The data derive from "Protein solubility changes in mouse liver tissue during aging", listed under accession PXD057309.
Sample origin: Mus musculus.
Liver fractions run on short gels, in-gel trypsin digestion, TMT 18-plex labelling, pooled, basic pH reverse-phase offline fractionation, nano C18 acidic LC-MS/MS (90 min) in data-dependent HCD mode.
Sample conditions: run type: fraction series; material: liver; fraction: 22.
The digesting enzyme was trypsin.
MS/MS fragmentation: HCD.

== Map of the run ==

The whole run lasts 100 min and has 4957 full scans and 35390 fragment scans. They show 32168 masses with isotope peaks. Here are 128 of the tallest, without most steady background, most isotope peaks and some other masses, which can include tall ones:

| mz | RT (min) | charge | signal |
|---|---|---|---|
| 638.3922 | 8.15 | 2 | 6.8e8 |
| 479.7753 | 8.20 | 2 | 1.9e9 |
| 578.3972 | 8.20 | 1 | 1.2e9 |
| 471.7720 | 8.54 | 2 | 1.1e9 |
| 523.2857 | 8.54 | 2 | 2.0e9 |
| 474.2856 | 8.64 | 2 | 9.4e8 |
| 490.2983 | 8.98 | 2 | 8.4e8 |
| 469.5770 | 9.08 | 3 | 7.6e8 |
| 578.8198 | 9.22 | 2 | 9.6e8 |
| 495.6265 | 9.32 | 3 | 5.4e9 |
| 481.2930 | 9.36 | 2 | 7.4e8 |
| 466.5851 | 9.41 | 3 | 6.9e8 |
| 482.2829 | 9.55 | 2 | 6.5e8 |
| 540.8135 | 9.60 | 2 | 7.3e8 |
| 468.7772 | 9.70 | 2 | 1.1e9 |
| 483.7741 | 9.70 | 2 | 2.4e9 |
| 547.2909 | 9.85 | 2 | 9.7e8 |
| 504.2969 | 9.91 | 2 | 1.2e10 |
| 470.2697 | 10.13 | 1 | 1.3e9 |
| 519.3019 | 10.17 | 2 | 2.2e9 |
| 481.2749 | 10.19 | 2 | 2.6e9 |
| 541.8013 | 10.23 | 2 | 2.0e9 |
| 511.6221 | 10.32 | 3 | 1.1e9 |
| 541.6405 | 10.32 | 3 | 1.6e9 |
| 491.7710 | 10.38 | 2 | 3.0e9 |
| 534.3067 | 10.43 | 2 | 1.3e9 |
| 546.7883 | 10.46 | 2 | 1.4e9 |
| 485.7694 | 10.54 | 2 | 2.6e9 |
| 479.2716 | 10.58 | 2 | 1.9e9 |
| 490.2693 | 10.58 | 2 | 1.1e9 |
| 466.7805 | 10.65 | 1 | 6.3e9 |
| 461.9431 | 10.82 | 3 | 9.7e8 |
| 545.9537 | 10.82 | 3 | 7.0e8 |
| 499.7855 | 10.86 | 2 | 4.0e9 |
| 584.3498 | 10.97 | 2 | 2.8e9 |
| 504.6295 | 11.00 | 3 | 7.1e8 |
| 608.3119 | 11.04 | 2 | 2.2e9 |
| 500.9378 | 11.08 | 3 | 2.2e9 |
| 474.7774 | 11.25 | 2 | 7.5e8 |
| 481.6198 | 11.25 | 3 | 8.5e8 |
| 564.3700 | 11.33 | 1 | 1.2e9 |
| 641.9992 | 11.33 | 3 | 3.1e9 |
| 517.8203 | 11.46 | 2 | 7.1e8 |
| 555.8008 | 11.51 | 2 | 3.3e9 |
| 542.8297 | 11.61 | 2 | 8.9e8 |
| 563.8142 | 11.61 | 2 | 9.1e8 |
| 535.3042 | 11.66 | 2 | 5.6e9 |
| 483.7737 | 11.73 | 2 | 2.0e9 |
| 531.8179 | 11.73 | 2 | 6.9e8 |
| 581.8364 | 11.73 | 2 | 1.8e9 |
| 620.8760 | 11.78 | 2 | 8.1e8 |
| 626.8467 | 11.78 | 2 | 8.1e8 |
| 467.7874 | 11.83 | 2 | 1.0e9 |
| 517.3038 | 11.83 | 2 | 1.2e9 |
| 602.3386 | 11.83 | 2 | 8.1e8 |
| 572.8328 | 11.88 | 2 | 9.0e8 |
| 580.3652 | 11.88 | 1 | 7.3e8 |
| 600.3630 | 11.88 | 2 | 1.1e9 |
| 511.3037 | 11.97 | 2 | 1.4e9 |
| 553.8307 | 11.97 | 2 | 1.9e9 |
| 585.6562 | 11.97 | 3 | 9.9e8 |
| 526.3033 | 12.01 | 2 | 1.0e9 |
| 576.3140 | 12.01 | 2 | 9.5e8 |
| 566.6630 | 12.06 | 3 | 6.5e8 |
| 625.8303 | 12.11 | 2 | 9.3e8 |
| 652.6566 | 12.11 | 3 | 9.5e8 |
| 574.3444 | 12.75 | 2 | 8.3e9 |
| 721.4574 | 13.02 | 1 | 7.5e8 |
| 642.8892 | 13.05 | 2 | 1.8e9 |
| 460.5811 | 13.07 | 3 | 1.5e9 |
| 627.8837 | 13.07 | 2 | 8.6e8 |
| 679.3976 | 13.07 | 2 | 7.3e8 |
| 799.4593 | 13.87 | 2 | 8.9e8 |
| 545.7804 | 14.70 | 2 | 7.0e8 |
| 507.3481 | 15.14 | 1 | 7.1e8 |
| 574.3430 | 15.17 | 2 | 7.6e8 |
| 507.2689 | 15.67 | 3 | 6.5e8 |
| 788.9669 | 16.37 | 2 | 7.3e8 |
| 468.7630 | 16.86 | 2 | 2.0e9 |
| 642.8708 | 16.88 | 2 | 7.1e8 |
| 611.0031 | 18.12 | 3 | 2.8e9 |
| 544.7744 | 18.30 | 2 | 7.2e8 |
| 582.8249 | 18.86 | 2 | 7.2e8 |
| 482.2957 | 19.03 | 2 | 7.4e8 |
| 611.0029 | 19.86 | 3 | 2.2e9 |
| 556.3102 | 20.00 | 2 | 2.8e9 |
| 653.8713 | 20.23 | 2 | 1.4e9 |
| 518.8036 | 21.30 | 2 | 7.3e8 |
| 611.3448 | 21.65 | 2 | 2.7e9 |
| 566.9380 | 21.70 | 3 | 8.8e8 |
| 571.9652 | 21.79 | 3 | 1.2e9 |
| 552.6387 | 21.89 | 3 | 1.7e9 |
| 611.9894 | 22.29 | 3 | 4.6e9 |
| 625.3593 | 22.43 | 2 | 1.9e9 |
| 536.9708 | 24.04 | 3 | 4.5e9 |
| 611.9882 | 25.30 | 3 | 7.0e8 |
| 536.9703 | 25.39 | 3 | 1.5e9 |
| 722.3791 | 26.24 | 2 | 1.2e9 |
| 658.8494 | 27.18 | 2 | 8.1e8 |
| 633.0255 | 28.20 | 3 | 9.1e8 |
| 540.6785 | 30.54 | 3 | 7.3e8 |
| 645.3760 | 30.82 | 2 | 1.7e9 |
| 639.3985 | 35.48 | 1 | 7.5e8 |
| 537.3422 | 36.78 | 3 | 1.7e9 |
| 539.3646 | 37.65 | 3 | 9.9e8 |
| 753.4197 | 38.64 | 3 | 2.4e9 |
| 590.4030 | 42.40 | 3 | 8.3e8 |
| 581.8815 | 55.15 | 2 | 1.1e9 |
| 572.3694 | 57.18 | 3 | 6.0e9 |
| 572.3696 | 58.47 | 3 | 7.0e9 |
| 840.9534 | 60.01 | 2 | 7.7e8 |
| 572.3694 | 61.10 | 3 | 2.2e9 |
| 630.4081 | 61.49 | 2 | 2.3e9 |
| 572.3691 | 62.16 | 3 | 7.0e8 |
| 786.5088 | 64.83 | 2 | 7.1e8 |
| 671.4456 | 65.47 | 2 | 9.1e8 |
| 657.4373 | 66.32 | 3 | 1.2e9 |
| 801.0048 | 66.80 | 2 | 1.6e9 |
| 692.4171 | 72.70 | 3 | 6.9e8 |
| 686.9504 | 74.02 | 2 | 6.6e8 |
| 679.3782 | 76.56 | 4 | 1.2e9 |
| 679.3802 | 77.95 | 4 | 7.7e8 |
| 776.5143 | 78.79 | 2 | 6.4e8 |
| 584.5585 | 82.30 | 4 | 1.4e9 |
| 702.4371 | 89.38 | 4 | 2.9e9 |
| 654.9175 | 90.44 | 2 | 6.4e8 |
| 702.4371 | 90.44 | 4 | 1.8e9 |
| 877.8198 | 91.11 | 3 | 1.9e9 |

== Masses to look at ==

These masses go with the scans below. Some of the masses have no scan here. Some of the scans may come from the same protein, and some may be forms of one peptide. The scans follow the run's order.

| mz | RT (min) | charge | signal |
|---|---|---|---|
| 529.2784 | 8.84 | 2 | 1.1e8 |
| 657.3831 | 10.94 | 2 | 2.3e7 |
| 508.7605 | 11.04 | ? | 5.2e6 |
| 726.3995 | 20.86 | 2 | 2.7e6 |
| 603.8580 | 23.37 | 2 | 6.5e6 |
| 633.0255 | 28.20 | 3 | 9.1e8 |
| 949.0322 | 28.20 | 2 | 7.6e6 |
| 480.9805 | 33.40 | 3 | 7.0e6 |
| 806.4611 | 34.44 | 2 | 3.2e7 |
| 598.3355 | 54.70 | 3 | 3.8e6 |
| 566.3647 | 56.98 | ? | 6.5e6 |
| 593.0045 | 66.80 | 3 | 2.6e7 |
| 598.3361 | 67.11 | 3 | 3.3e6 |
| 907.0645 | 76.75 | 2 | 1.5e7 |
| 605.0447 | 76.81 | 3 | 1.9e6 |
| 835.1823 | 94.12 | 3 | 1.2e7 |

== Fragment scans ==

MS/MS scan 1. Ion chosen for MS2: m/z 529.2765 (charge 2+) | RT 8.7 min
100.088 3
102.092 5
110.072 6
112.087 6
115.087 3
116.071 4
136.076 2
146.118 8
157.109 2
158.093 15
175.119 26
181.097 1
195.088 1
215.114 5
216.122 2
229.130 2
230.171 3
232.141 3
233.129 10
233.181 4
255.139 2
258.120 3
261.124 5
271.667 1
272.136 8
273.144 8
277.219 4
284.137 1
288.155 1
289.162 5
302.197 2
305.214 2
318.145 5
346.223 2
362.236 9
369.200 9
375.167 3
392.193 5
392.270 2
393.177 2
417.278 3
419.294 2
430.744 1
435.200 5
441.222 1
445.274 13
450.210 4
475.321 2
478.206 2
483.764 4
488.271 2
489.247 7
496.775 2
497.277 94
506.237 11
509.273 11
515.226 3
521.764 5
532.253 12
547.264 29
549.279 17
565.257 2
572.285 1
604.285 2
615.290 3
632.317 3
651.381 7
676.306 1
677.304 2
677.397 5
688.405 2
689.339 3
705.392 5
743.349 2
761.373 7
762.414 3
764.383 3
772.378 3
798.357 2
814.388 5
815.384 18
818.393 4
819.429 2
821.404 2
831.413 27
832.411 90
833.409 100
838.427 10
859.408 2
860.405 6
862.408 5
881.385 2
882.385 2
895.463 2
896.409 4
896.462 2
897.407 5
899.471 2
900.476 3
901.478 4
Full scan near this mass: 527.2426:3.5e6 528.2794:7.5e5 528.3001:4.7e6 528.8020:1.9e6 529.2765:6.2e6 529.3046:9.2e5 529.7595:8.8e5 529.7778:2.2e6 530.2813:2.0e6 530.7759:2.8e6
Putative peptide: [TMTpro]-GM[Oxidation]PYGGR, secure
Source protein: Protein-glutamine gamma-glutamyltransferase K (Tgm1, Q9JLF6)
Peak annotations:
497.277	parent-CH4SO(2+)
175.119	y1
549.279	y5
158.093	y1-NH3
445.274	b2-CH4SO
532.253	y5-NH3
509.273	b2
362.236	b1
272.136	y3-NH3
112.087	imm R-NH3
705.392	b4-CH4SO
215.114	y2-NH3
435.200	y4-NH3
289.162	y3
632.317	y6-CH4SO
762.414	b5-CH4SO
232.141	y2
305.214	cleaved tag
819.429	b6-CH4SO
136.076	imm Y
157.109	y1-H2O

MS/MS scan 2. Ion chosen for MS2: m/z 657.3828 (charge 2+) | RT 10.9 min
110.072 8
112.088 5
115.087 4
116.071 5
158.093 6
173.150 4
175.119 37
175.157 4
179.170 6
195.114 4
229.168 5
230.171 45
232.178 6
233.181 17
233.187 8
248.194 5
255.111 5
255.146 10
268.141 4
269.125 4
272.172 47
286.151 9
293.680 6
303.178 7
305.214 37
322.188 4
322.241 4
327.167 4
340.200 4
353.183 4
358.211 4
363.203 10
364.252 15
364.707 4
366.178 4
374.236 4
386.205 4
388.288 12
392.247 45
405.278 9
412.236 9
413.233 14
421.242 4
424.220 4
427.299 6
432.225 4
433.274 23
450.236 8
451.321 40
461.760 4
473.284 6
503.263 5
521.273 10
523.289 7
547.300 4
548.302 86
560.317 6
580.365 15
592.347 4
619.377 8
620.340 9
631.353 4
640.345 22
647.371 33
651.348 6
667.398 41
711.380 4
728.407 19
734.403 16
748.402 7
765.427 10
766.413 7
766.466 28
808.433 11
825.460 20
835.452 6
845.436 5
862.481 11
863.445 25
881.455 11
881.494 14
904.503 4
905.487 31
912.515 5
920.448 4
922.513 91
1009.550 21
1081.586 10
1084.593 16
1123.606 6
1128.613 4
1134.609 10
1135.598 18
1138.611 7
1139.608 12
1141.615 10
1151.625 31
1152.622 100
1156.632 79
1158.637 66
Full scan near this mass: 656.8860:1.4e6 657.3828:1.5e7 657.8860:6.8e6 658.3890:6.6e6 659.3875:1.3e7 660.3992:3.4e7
Putative peptide: [TMTpro]-SPPPASAVQR, secure
Source protein: Nuclear envelope pore membrane protein POM 121 (Pom121, Q8K3Z9)
Peak annotations:
922.513	y9
392.247	b1
175.119	y1
305.214	cleaved tag
905.487	y9-NH3
825.460	y8
728.407	y7
364.252	a1
413.233	y8(2+)
808.433	y8-NH3
363.203	int PPPA
521.273	int PPPASA
286.151	y2-NH3
450.236	int PPPAS
523.289	int PPASAV
303.178	y2
158.093	y1-NH3
560.317	y5
473.284	y4
912.515	b7
112.088	imm R-NH3
327.167	int PASA
424.220	int PPASA
364.707	y7(2+)
386.205	int SAVQ
461.760	y9(2+)
631.353	y6
904.503	y9-H2O
711.380	y7-NH3
353.183	int PPAS

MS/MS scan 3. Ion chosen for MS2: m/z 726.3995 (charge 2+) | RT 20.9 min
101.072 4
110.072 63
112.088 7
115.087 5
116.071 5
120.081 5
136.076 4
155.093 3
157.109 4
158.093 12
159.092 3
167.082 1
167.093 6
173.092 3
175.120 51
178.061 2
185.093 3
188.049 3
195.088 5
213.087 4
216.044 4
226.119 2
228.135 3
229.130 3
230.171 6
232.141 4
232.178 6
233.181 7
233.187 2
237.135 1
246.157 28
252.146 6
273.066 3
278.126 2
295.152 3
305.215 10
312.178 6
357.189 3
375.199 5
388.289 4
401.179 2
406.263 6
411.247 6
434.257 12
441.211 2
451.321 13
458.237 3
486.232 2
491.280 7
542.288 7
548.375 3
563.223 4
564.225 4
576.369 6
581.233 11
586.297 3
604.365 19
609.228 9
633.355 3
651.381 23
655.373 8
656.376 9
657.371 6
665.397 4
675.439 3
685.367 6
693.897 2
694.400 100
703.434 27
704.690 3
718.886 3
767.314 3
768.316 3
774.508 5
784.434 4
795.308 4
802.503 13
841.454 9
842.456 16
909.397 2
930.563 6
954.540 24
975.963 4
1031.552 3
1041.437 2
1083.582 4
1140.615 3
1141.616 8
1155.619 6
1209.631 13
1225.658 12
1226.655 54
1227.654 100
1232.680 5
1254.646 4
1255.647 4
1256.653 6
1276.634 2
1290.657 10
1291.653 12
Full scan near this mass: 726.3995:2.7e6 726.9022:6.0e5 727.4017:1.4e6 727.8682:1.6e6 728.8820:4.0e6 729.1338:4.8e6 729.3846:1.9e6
Putative peptide: [TMTpro]-EGLVVQM[Oxidation]EAR, secure
Source protein: Cingulin-like protein 1 (Cgnl1, Q6AW69)
Peak annotations:
694.400	parent-CH4SO(2+)
175.120	y1
246.157	y2
703.434	b4
954.540	y9-CH4SO
604.365	b3
802.503	b5
434.257	b1
158.093	y1-NH3
305.215	cleaved tag
112.088	imm R-NH3
491.280	b2
930.563	b6
685.367	y6-CH4SO
576.369	a3
406.263	a1
375.199	y3
774.508	a5
101.072	imm Q
784.434	y7-CH4SO
157.109	y1-H2O
229.130	y2-NH3
675.439	a4
458.237	y4-CH4SO
357.189	y3-H2O
586.297	y5-CH4SO

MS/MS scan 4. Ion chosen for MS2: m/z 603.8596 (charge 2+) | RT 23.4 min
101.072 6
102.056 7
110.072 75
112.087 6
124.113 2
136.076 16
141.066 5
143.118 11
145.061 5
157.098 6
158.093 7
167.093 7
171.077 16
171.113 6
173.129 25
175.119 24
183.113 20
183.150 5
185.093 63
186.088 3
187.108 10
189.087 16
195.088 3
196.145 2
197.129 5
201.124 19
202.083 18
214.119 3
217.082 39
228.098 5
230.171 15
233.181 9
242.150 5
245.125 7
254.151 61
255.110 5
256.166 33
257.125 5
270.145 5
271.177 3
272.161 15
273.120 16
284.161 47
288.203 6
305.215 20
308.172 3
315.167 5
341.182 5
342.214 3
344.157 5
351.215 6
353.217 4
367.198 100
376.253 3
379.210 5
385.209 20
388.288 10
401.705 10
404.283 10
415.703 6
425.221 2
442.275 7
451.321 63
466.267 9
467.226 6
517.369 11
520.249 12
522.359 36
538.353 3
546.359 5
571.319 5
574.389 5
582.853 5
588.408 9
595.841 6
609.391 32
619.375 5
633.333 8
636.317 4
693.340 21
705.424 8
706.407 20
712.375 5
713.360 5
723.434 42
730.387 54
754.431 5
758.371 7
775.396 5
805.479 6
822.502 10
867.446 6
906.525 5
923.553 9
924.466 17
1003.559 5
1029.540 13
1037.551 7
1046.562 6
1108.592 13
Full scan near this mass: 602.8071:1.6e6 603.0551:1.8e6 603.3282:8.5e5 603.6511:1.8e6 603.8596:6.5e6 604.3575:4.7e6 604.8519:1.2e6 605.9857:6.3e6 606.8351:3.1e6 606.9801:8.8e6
Putative peptide: [Acetyl]-AAVTVNSAK[TMTpro], secure
Source protein: 5-formyltetrahydrofolate cyclo-ligase (Mthfs, Q9D110)
Peak annotations:
367.198	b4-H2O
185.093	b2
451.321	y1
254.151	int AVT-H2O
284.161	b3
723.434	y4
522.359	y2
256.166	a3
609.391	y3
706.407	y4-NH3
385.209	b4
305.215	cleaved tag
273.120	int NSA
272.161	int AVT
822.502	y5
923.553	y6
466.267	b5-H2O
705.424	y4-H2O
157.098	a2
805.479	y5-NH3
315.167	int TVN
906.525	y6-NH3
255.110	int NSA-H2O
353.217	y4-H2O(2+)

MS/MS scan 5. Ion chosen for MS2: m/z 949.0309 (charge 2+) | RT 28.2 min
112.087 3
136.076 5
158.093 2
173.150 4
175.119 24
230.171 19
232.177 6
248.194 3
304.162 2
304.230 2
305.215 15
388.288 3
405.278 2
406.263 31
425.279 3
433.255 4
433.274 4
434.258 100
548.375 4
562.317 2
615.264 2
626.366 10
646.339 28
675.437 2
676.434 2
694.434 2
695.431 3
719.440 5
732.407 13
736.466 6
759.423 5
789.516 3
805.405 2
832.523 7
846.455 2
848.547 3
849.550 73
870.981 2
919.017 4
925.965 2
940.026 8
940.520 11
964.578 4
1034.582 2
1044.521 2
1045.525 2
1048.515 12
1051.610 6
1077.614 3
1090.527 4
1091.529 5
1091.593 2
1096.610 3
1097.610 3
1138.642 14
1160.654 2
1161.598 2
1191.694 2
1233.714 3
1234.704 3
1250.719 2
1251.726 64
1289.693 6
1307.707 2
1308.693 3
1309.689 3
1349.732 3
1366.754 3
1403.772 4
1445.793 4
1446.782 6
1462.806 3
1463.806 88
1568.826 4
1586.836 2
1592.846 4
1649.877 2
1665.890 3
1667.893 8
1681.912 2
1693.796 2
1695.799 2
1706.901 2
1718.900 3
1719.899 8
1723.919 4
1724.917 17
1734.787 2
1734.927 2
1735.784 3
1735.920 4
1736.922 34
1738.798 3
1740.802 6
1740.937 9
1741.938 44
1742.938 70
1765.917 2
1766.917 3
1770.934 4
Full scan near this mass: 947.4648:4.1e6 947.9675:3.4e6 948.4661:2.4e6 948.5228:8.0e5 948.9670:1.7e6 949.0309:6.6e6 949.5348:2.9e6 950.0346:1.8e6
Putative peptide: [TMTpro]-EPDLSSDIK[TMTpro]ER, secure
Source protein: Major urinary protein 11 (Mup11, P04938) (or a close relative)
Peak annotations:
434.258	b1
1463.806	y10
849.550	y4
1251.726	y8
406.263	a1
646.339	b3
175.119	y1
305.215	cleaved tag
1138.642	y7
732.407	y10(2+)
1048.515	b7
940.520	parent-NH3(2+)
626.366	y8(2+)
940.026	parent-H2O(2+)
832.523	y4-NH3
736.466	y3
1051.610	y6
1446.782	y10-NH3
759.423	b4
719.440	y3-NH3
964.578	y5
1445.793	y10-H2O
1234.704	y8-NH3
1366.754	y9
1233.714	y8-H2O
1349.732	y9-NH3
112.087	imm R-NH3
846.455	b5
158.093	y1-NH3
615.264	int PDLSSD
1161.598	b8
304.162	y2
675.437	int IK[TMTpro]E
1034.582	y6-NH3

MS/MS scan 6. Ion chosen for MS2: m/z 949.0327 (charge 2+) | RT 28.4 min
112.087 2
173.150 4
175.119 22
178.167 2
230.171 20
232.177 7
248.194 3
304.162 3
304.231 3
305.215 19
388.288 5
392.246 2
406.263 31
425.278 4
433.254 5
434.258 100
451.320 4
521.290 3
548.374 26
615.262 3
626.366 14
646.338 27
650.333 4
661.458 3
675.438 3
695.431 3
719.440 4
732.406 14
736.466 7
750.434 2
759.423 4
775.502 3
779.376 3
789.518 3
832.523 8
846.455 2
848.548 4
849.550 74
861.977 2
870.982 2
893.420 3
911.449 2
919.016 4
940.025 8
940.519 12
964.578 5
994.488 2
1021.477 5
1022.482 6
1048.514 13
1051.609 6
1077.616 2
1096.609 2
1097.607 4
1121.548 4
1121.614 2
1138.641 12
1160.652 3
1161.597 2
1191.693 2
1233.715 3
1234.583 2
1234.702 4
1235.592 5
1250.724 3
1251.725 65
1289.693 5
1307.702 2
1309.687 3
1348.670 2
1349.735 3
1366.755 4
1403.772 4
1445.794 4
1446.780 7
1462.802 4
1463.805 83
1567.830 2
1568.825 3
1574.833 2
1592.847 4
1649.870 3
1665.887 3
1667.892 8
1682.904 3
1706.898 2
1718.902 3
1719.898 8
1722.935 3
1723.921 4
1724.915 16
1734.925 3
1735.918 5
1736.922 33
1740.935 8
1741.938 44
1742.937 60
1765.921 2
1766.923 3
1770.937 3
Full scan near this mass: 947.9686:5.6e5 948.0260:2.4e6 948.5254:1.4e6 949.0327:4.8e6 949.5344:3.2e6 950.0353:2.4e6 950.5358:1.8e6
Same precursor as scan 5 and at about the same time. Shared peaks include that scan's y5, y6, y7, y8, y8(2+), y9, y10 and y10(2+).
Putative peptide: [TMTpro]-EPDLSSDIK[TMTpro]ER, secure
Source protein: Major urinary protein 11 (Mup11, P04938) (or a close relative)
Peak annotations:
434.258	b1
1463.805	y10
849.550	y4
1251.725	y8
406.263	a1
646.338	b3
175.119	y1
305.215	cleaved tag
732.406	y10(2+)
626.366	y8(2+)
1048.514	b7
1138.641	y7
940.519	parent-NH3(2+)
940.025	parent-H2O(2+)
832.523	y4-NH3
736.466	y3
1446.780	y10-NH3
1051.609	y6
964.578	y5
1234.702	y8-NH3
759.423	b4
719.440	y3-NH3
1366.755	y9
1445.794	y10-H2O
1233.715	y8-H2O
304.162	y2
1349.735	y9-NH3
1722.935	b10
675.438	int IK[TMTpro]E
615.262	int PDLSSD
112.087	imm R-NH3
846.455	b5
1161.597	b8
1121.614	y7-NH3
861.977	b10(2+)

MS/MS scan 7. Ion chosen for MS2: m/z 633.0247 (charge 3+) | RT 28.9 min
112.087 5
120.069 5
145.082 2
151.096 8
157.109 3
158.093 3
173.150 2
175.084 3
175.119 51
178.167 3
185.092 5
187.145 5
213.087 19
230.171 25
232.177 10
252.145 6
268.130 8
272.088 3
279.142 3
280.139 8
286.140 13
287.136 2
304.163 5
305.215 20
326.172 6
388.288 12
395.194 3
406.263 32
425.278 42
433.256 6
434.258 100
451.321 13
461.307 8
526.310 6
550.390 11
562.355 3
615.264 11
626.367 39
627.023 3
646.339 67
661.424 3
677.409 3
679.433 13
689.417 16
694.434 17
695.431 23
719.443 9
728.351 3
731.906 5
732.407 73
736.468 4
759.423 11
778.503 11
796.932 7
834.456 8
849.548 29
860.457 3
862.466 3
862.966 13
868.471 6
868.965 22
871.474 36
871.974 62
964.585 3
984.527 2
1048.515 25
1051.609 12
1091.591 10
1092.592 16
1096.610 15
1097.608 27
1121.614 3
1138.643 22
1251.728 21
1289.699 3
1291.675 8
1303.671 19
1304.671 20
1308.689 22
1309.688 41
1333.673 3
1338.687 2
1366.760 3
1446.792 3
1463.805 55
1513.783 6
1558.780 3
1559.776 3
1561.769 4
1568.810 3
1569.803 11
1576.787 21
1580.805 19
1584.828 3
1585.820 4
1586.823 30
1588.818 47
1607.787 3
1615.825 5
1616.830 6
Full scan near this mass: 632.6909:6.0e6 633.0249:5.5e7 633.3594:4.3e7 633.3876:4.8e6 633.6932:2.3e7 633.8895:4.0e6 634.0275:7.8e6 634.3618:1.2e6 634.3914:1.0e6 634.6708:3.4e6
The same neutral mass as scan 6, at another charge. The peaks in common include scan 6's y5, y6, y7, y8, y8(2+), y9, y10 and y10(2+).
Putative peptide: [TMTpro]-EPDLSSDIK[TMTpro]ER, secure
Source protein: Major urinary protein 11 (Mup11, P04938) (or a close relative)
Peak annotations:
434.258	b1
732.407	y10(2+)
646.339	b3
1463.805	y10
175.119	y1
425.278	y4(2+)
626.367	y8(2+)
406.263	a1
849.548	y4
1048.515	b7
1138.643	y7
1251.728	y8
305.215	cleaved tag
213.087	int PD
1051.609	y6
615.264	int PDLSSD
759.423	b4
719.443	y3-NH3
326.172	int PDL
526.310	y6(2+)
112.087	imm R-NH3
304.163	y2
185.092	int PD-CO
736.468	y3
661.424	int DIK[TMTpro]
158.093	y1-NH3
964.585	y5
562.355	int K[TMTpro]E
1446.792	y10-NH3
1121.614	y7-NH3
1366.760	y9
157.109	y1-H2O
627.023	parent-H2O(3+)
287.136	y2-NH3

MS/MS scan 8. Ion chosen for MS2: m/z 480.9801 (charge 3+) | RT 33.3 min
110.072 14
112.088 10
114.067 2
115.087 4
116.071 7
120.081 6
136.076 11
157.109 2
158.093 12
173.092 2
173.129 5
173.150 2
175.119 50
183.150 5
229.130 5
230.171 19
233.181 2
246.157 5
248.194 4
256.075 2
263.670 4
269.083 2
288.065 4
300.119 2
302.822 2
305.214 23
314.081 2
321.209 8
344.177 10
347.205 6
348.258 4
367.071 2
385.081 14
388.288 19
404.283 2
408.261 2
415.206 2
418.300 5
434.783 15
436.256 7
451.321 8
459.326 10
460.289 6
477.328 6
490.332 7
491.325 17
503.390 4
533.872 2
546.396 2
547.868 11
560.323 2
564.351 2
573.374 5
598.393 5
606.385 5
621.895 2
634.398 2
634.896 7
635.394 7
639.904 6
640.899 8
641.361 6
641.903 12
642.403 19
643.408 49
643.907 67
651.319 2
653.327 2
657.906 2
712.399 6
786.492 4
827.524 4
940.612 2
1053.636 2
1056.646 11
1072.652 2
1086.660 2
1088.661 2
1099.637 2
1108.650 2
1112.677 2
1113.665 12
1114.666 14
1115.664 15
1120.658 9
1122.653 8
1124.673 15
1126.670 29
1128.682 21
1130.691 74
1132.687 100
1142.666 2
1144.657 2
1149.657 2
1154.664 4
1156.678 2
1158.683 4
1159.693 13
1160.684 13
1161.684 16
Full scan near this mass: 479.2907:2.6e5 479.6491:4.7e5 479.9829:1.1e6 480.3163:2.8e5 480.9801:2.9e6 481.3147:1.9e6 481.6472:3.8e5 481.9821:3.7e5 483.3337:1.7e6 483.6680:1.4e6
Putative peptide: [TMTpro]-MK[TMTpro]LLTAR, probable
Source protein: Serine (or cysteine) peptidase inhibitor, clade A, member 3K (Serpina3k, A0A0R4J0I1)
Peak annotations:
175.119	y1
305.214	cleaved tag
491.325	b3(2+)
434.783	b2(2+)
158.093	y1-NH3
547.868	b4(2+)
112.088	imm R-NH3
436.256	b1
347.205	y3
460.289	y4
573.374	y5
246.157	y2
598.393	b5(2+)
229.130	y2-NH3
408.261	a1
157.109	y1-H2O

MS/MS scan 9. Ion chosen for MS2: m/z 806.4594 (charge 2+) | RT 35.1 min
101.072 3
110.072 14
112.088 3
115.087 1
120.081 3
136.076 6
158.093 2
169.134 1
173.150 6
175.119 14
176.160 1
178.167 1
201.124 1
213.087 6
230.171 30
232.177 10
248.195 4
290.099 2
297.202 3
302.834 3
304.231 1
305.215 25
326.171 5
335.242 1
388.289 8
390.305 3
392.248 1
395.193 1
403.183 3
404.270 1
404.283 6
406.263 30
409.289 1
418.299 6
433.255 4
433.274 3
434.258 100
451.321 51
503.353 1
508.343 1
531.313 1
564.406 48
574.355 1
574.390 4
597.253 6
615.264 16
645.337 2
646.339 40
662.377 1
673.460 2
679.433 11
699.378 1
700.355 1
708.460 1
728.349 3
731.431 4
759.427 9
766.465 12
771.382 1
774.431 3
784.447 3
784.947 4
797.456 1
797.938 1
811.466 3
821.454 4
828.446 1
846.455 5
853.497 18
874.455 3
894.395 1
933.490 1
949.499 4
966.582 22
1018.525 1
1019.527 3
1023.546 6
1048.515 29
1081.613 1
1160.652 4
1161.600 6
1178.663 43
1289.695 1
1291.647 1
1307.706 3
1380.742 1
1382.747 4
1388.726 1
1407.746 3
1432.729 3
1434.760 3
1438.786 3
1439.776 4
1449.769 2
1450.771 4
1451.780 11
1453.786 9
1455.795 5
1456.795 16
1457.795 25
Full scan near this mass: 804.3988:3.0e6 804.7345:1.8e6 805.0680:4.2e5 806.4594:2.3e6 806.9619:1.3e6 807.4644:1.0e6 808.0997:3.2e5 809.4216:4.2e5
Compared with scan 5, the neutral mass is about 285.14 Da lighter. Shared peaks include scan 5's b1, b3, b4, b5, b7 and b8. Moved by the same mass: scan 5's y3 to 451.321 (y1 here), y4 to 564.406 (y2 here), y5 to 679.433 (y3 here), y6 to 766.465 (y4 here), y7 to 853.497 (y5 here).
Putative peptide: [TMTpro]-EPDLSSDIK[TMTpro], secure
Source protein: Major urinary protein 11 (Mup11, P04938) (or a close relative)
Peak annotations:
434.258	b1
451.321	y1
564.406	y2
1178.663	y8
646.339	b3
406.263	a1
1048.515	b7
305.215	cleaved tag
966.582	y6
853.497	y5
615.264	int PDLSSD
766.465	y4
679.433	y3
759.427	b4
1161.600	b8
213.087	int PD
846.455	b5
326.171	int PDL
1160.652	y8-H2O
731.431	a4
403.183	int DLSS
290.099	int SSD
1081.613	y7
531.313	b2
797.456	parent-H2O(2+)
201.124	int LS
933.490	b6
828.446	b5-H2O

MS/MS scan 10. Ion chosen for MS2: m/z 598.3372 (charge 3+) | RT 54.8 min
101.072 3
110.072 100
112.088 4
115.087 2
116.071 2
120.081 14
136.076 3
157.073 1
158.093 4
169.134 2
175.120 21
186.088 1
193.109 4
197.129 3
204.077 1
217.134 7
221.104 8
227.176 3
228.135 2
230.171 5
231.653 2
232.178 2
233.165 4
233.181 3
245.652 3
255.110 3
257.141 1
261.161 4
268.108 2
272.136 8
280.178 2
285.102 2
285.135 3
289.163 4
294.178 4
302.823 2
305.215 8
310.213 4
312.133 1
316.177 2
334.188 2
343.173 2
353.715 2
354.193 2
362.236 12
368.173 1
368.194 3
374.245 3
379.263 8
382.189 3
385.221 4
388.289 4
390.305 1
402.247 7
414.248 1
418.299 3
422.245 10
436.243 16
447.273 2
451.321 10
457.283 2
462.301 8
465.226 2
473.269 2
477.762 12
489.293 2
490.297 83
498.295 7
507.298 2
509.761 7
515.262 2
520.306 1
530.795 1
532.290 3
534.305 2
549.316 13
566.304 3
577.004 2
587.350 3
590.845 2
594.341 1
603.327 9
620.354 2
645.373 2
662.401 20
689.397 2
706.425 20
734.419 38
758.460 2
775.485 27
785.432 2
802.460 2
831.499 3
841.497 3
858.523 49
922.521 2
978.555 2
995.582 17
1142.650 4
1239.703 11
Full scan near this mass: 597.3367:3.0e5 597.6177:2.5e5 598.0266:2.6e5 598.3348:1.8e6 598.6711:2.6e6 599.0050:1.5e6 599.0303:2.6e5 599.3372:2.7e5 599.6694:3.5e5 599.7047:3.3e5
Putative peptide: [TMTpro]-GQPFHM[Oxidation]ILFLNR, secure
Source protein: Protein-glutamine gamma-glutamyltransferase K (Tgm1, Q9JLF6)
Peak annotations:
110.072	imm H
490.297	b2
858.523	y7-CH4SO
734.419	b4
775.485	y6
175.120	y1
662.401	y5
706.425	a4
995.582	y8-CH4SO
436.243	b5(2+)
120.081	imm F
549.316	y4
362.236	b1
1239.703	y10-CH4SO
272.136	y2-NH3
462.301	a2
305.215	cleaved tag
509.761	b6(2+)
402.247	y3
261.161	int LF
158.093	y1-NH3
1142.650	y9-CH4SO
385.221	y3-NH3
233.165	int LF-CO
289.163	y2
112.088	imm R-NH3
587.350	b3
101.072	imm Q
532.290	y4-NH3
374.245	int ILF
227.176	int IL
566.304	b7(2+)
285.135	int FH
382.189	int PFH
922.521	y7
285.102	int HM[Oxidation]
758.460	y6-NH3
577.004	parent-CH4SO(3+)
473.269	b2-NH3
228.135	int LN
645.373	y5-NH3
257.141	int FH-CO

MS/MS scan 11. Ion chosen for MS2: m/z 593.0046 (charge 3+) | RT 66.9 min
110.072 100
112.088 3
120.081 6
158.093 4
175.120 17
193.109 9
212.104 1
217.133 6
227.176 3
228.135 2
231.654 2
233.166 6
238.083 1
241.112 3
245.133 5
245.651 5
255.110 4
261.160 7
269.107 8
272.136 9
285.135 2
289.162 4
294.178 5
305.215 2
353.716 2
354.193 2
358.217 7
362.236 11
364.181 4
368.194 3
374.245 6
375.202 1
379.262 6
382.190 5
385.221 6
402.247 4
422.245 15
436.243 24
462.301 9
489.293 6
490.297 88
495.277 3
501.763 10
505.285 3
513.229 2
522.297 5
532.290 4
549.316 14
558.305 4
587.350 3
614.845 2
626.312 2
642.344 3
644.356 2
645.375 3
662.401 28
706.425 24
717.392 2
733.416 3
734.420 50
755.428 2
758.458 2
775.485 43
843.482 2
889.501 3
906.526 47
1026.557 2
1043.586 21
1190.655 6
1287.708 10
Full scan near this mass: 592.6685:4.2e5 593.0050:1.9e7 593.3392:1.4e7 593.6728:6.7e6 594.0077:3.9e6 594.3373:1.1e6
Compared with scan 10, this peptide measures about 16.00 Da lighter. Shared peaks include scan 10's b4, b5(2+), y1, y2, y3, y4, y5 and y6. Shifted by that mass, divided by the ion's charge: scan 10's b6(2+) to 501.763, b7(2+) to 558.305, y7 to 906.526.
Putative peptide: [TMTpro]-GQPFHMILFLNR, secure
Source protein: Protein-glutamine gamma-glutamyltransferase K (Tgm1, Q9JLF6)
Peak annotations:
110.072	imm H
490.297	b2
734.420	b4
906.526	y7
775.485	y6
662.401	y5
706.425	a4
436.243	b5(2+)
1043.586	y8
175.120	y1
549.316	y4
362.236	b1
501.763	b6(2+)
1287.708	y10
272.136	y2-NH3
462.301	a2
269.107	int HM
358.217	int MIL
261.160	int LF
120.081	imm F
1190.655	y9
374.245	int ILF
233.166	int LF-CO
385.221	y3-NH3
245.133	int MI
382.190	int PFH
522.297	y8(2+)
558.305	b7(2+)
158.093	y1-NH3
402.247	y3
289.162	y2
532.290	y4-NH3
587.350	b3
889.501	y7-NH3
495.277	int HMIL
227.176	int IL
645.375	y5-NH3
241.112	int HM-CO
112.088	imm R-NH3
505.285	int MILF
513.229	int PFHM
1026.557	y8-NH3
614.845	b8(2+)
228.135	int LN
717.392	b4-NH3
305.215	cleaved tag
626.312	int PFHMI
285.135	int FH
758.458	y6-NH3
644.356	y10(2+)
375.202	int FLN

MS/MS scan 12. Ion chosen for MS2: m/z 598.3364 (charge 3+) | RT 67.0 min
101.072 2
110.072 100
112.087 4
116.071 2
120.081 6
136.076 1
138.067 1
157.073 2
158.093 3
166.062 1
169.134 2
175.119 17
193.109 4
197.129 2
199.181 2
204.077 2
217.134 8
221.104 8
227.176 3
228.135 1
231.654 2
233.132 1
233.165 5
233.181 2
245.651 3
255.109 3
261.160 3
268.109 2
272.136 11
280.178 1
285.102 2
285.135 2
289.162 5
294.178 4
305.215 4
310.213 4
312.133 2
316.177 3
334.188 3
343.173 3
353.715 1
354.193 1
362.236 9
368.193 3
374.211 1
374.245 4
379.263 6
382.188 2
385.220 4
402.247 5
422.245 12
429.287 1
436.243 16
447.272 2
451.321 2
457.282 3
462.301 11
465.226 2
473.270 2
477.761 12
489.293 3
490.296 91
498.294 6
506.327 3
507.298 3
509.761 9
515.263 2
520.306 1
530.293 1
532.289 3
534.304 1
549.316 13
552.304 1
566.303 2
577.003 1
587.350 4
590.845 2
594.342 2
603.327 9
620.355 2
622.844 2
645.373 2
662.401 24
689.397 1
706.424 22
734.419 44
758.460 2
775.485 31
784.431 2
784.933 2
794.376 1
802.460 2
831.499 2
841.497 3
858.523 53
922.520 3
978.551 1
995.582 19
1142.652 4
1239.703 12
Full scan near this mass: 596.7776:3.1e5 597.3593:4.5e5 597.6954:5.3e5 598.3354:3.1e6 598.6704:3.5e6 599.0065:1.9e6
Same precursor as scan 10, but 12 min later. Recurring here: scan 10's b7(2+), y1, y2, y3, y4, y5, y6 and y7.
Putative peptide: [TMTpro]-GQPFHM[Oxidation]ILFLNR, secure
Source protein: Protein-glutamine gamma-glutamyltransferase K (Tgm1, Q9JLF6)
Peak annotations:
110.072	imm H
490.296	b2
858.523	y7-CH4SO
734.419	b4
775.485	y6
662.401	y5
706.424	a4
995.582	y8-CH4SO
175.119	y1
436.243	b5(2+)
549.316	y4
1239.703	y10-CH4SO
462.301	a2
272.136	y2-NH3
362.236	b1
509.761	b6(2+)
120.081	imm F
498.294	y8-CH4SO(2+)
402.247	y3
289.162	y2
233.165	int LF-CO
1142.652	y9-CH4SO
385.220	y3-NH3
112.087	imm R-NH3
374.245	int ILF
305.215	cleaved tag
587.350	b3
532.289	y4-NH3
158.093	y1-NH3
261.160	int LF
922.520	y7
227.176	int IL
101.072	imm Q
382.188	int PFH
285.135	int FH
473.270	b2-NH3
758.460	y6-NH3
566.303	b7(2+)
622.844	b8(2+)
199.181	int IL-CO
645.373	y5-NH3
285.102	int HM[Oxidation]
228.135	int LN
530.293	y8(2+)
577.003	parent-CH4SO(3+)
374.211	int M[Oxidation]IL

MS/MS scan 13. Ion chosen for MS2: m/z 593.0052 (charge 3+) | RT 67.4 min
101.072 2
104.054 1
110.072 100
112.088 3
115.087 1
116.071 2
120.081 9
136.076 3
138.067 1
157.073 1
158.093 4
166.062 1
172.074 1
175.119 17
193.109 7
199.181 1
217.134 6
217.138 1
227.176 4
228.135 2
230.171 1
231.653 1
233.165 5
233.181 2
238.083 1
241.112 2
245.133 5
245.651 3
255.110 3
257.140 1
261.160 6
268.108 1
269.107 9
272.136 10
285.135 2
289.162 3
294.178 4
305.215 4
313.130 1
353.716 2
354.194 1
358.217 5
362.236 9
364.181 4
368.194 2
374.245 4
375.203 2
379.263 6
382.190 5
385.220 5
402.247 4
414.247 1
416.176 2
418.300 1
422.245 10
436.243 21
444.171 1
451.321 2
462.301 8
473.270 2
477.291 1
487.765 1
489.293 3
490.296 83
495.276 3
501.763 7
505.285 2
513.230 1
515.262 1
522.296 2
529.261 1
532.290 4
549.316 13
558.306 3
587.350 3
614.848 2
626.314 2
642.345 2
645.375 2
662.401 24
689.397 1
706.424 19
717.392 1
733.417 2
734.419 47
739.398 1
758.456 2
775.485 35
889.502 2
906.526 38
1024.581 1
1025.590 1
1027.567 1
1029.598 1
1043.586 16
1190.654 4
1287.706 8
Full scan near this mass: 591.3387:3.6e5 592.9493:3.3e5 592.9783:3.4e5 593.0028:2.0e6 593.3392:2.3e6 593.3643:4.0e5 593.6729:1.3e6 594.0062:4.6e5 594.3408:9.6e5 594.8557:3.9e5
The same precursor as scan 11. Recurring here: scan 11's y4, y5, y6, y7, y8, y8(2+), y9 and y10.
Putative peptide: [TMTpro]-GQPFHMILFLNR, secure
Source protein: Protein-glutamine gamma-glutamyltransferase K (Tgm1, Q9JLF6)
Peak annotations:
110.072	imm H
490.296	b2
734.419	b4
906.526	y7
775.485	y6
662.401	y5
436.243	b5(2+)
706.424	a4
175.119	y1
1043.586	y8
549.316	y4
272.136	y2-NH3
362.236	b1
120.081	imm F
269.107	int HM
1287.706	y10
462.301	a2
501.763	b6(2+)
261.160	int LF
385.220	y3-NH3
382.190	int PFH
233.165	int LF-CO
245.133	int MI
358.217	int MIL
374.245	int ILF
532.290	y4-NH3
158.093	y1-NH3
402.247	y3
227.176	int IL
305.215	cleaved tag
1190.654	y9
558.306	b7(2+)
587.350	b3
289.162	y2
112.088	imm R-NH3
495.276	int HMIL
241.112	int HM-CO
522.296	y8(2+)
645.375	y5-NH3
228.135	int LN
505.285	int MILF
614.848	b8(2+)
285.135	int FH
101.072	imm Q
889.502	y7-NH3
626.314	int PFHMI
758.456	y6-NH3
473.270	b2-NH3
416.176	int FHM
375.203	int FLN
513.230	int PFHM
257.140	int FH-CO
199.181	int IL-CO
717.392	b4-NH3
104.054	imm M
217.138	int MI-CO
739.398	int PFHMIL
529.261	int FHMI

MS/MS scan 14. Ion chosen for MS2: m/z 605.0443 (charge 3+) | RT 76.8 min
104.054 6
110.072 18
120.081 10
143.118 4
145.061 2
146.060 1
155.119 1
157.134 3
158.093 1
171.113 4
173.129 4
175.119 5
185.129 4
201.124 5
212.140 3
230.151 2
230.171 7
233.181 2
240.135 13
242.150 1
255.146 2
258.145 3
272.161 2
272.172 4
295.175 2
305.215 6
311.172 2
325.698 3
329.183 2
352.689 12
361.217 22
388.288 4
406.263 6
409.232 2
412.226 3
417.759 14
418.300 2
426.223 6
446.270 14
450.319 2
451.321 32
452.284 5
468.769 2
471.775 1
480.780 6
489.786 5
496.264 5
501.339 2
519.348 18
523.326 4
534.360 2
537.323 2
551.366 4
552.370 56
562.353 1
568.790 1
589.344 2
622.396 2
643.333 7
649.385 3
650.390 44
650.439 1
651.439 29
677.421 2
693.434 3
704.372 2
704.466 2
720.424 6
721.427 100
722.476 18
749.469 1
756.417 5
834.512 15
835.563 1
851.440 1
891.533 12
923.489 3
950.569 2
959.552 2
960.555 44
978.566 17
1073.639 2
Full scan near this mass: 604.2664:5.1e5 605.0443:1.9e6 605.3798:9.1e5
Putative peptide: [TMTpro]-TLMALGSLAVTK[TMTpro], secure
Source protein: Transgelin (Tagln, P37804)
Peak annotations:
721.427	b4
552.370	y2
960.555	b7-H2O
650.390	b3
451.321	y1
651.439	y3
722.476	y4
519.348	b2
978.566	b7
834.512	b5
240.135	int LGS-H2O
891.533	b6
406.263	b1
104.054	imm M
305.215	cleaved tag
201.124	int SL
143.118	int LG-CO
185.129	int AL
171.113	int LG
173.129	int SL-CO
258.145	int LGS
693.434	a4
157.134	int AL-CO
950.569	a7
272.161	int SLA
145.061	int GS
534.360	y2-H2O
704.466	y4-H2O
501.339	b2-H2O
622.396	a3
1073.639	b8-H2O
329.183	int ALGS
835.563	y5
242.150	int ALG

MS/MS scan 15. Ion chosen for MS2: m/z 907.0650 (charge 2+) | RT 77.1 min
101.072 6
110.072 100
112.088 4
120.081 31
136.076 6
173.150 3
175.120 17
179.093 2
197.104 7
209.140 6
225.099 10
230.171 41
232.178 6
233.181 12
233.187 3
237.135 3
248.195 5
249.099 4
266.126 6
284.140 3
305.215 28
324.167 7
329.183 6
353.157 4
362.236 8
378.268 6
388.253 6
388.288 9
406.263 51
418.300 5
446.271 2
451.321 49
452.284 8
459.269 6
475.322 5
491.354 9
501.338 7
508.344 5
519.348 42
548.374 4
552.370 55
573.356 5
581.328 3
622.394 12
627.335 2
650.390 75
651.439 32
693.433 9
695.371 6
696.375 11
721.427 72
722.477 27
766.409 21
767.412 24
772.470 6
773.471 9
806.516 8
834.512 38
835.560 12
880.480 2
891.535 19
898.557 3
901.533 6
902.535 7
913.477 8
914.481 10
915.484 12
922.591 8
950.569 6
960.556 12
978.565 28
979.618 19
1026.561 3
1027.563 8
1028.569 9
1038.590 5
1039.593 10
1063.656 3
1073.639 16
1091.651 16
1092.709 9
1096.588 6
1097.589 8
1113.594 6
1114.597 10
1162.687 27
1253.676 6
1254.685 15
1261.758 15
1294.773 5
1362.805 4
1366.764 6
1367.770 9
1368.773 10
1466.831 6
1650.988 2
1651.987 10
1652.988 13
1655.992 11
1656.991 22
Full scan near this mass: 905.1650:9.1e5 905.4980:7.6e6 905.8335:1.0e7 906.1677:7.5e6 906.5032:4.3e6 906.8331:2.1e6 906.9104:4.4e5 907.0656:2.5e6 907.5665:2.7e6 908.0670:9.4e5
Same neutral mass as scan 14, at another charge and at about the same time. Recurring here: scan 14's b5, b6, b7, y1, y2, y3, y4 and y5.
Putative peptide: [TMTpro]-TLMALGSLAVTK[TMTpro], secure
Source protein: Transgelin (Tagln, P37804)
Peak annotations:
650.390	b3
721.427	b4
552.370	y2
406.263	b1
451.321	y1
519.348	b2
834.512	b5
651.439	y3
978.565	b7
305.215	cleaved tag
722.477	y4
1162.687	b9
891.535	b6
979.618	y7
1091.651	b8
1073.639	b8-H2O
1261.758	b10
835.560	y5
622.394	a3
960.556	b7-H2O
491.354	a2
1092.709	y8
693.433	a4
806.516	a5
922.591	y6
501.338	b2-H2O
950.569	a7
378.268	a1
329.183	int ALGS
1294.773	y10
1362.805	b11
898.557	parent-NH3(2+)
1063.656	a8
Apparently also in the isolation window: [TMTpro]-FENAFLSHVISQHQSLLGNIR, 3+, precursor 905.50. Ions: y1 175.120, y4 459.269, b2 581.328, b3 695.371, b4 766.409, y7 772.470, b5 913.477, b6 1026.561, b7 1113.594

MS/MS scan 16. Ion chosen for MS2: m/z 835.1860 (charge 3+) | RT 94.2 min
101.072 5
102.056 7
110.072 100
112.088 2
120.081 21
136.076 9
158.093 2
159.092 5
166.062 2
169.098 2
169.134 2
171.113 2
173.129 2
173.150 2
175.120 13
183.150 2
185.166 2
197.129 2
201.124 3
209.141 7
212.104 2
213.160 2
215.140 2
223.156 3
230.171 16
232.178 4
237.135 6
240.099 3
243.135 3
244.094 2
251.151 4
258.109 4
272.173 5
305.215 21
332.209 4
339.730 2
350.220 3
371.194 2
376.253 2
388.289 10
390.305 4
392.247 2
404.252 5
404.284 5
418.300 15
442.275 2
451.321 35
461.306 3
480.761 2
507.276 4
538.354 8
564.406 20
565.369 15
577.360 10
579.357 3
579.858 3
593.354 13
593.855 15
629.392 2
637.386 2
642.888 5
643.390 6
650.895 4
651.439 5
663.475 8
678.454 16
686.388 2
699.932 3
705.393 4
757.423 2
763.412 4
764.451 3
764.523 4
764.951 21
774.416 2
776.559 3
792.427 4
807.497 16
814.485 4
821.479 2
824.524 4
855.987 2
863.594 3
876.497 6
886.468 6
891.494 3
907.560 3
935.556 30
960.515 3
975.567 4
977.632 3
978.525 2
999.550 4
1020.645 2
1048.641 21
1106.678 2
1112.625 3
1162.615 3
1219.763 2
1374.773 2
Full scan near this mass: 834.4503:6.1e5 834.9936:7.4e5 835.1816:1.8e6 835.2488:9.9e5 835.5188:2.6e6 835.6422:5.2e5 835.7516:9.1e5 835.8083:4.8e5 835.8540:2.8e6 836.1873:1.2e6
Putative peptide: [TMTpro]-LFLEQIHVLENSLVLK[TMTpro], probable
Source protein: Major urinary protein 11 (Mup11, P04938) (or a close relative)
Peak annotations:
110.072	imm H
451.321	y1
935.556	b5
305.215	cleaved tag
120.081	imm F
1048.641	b6
564.406	y2
678.454	b3
807.497	b4
593.855	b7(2+)+i
565.369	b2
418.300	b1
593.354	b7(2+)
663.475	y3
102.056	imm E
209.141	int HV-CO
237.135	int HV
643.390	b8(2+)+i
101.072	imm Q
642.888	b8(2+)
390.305	a1
251.151	int IH
258.109	int EQ
243.135	int LE
201.124	int SL
240.099	int EQ-H2O
776.559	y4
977.632	y6
907.560	a5
223.156	int IH-CO
350.220	int IHV
863.594	y5
1020.645	a6
173.129	int SL-CO
185.166	int VL-CO
1219.763	y8
371.194	int LEQ
215.140	int LE-CO
213.160	int VL
1106.678	y7
244.094	int EN
Apparently also in the isolation window: [TMTpro]-AFYAELYHIISSNLEK[TMTpro], 3+, precursor 836.14. Ions: b3 686.388, b4 757.423, b5 886.468, b6 999.550, b7 1162.615

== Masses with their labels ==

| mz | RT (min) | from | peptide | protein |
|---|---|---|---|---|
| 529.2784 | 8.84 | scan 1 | [TMTpro]-GM[Oxidation]PYGGR | Tgm1 |
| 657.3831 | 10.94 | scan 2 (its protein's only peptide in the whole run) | [TMTpro]-SPPPASAVQR | Pom121 (rests on one peptide) |
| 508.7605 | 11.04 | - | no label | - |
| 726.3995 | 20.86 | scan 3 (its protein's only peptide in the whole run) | [TMTpro]-EGLVVQM[Oxidation]EAR | Cgnl1 (rests on one peptide) |
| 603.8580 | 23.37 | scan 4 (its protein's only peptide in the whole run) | [Acetyl]-AAVTVNSAK[TMTpro] | Mthfs (rests on one peptide) |
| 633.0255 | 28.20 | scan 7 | [TMTpro]-EPDLSSDIK[TMTpro]ER | Mup11 (or a close relative) |
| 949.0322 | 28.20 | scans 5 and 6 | [TMTpro]-EPDLSSDIK[TMTpro]ER | Mup11 (or a close relative) |
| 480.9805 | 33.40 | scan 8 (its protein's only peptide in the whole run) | [TMTpro]-MK[TMTpro]LLTAR | Serpina3k (rests on one peptide) |
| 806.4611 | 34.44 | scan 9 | [TMTpro]-EPDLSSDIK[TMTpro] | Mup11 (or a close relative) |
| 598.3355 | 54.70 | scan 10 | [TMTpro]-GQPFHM[Oxidation]ILFLNR | Tgm1 |
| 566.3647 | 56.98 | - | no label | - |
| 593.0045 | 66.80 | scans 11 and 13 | [TMTpro]-GQPFHMILFLNR | Tgm1 |
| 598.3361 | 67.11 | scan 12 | [TMTpro]-GQPFHM[Oxidation]ILFLNR | Tgm1 |
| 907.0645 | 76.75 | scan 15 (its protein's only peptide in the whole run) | [TMTpro]-TLMALGSLAVTK[TMTpro] | Tagln (rests on one peptide) |
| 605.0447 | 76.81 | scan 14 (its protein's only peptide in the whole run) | [TMTpro]-TLMALGSLAVTK[TMTpro] | Tagln (rests on one peptide) |
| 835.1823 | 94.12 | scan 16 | [TMTpro]-LFLEQIHVLENSLVLK[TMTpro] | Mup11 (or a close relative) |

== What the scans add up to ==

- Scans 1, 10, 11, 12 and 13: 2 peptides of Protein-glutamine gamma-glutamyltransferase K (Tgm1, Q9JLF6). These scans cover residues 143-154 and 308-314 of its 815 residues.
- Scans 5, 6, 7, 9 and 16: 3 peptides of Major urinary protein 11 (Mup11, P04938). These scans cover residues 59-74 and 142-152 of its 181 residues. Each could also come from a close relative.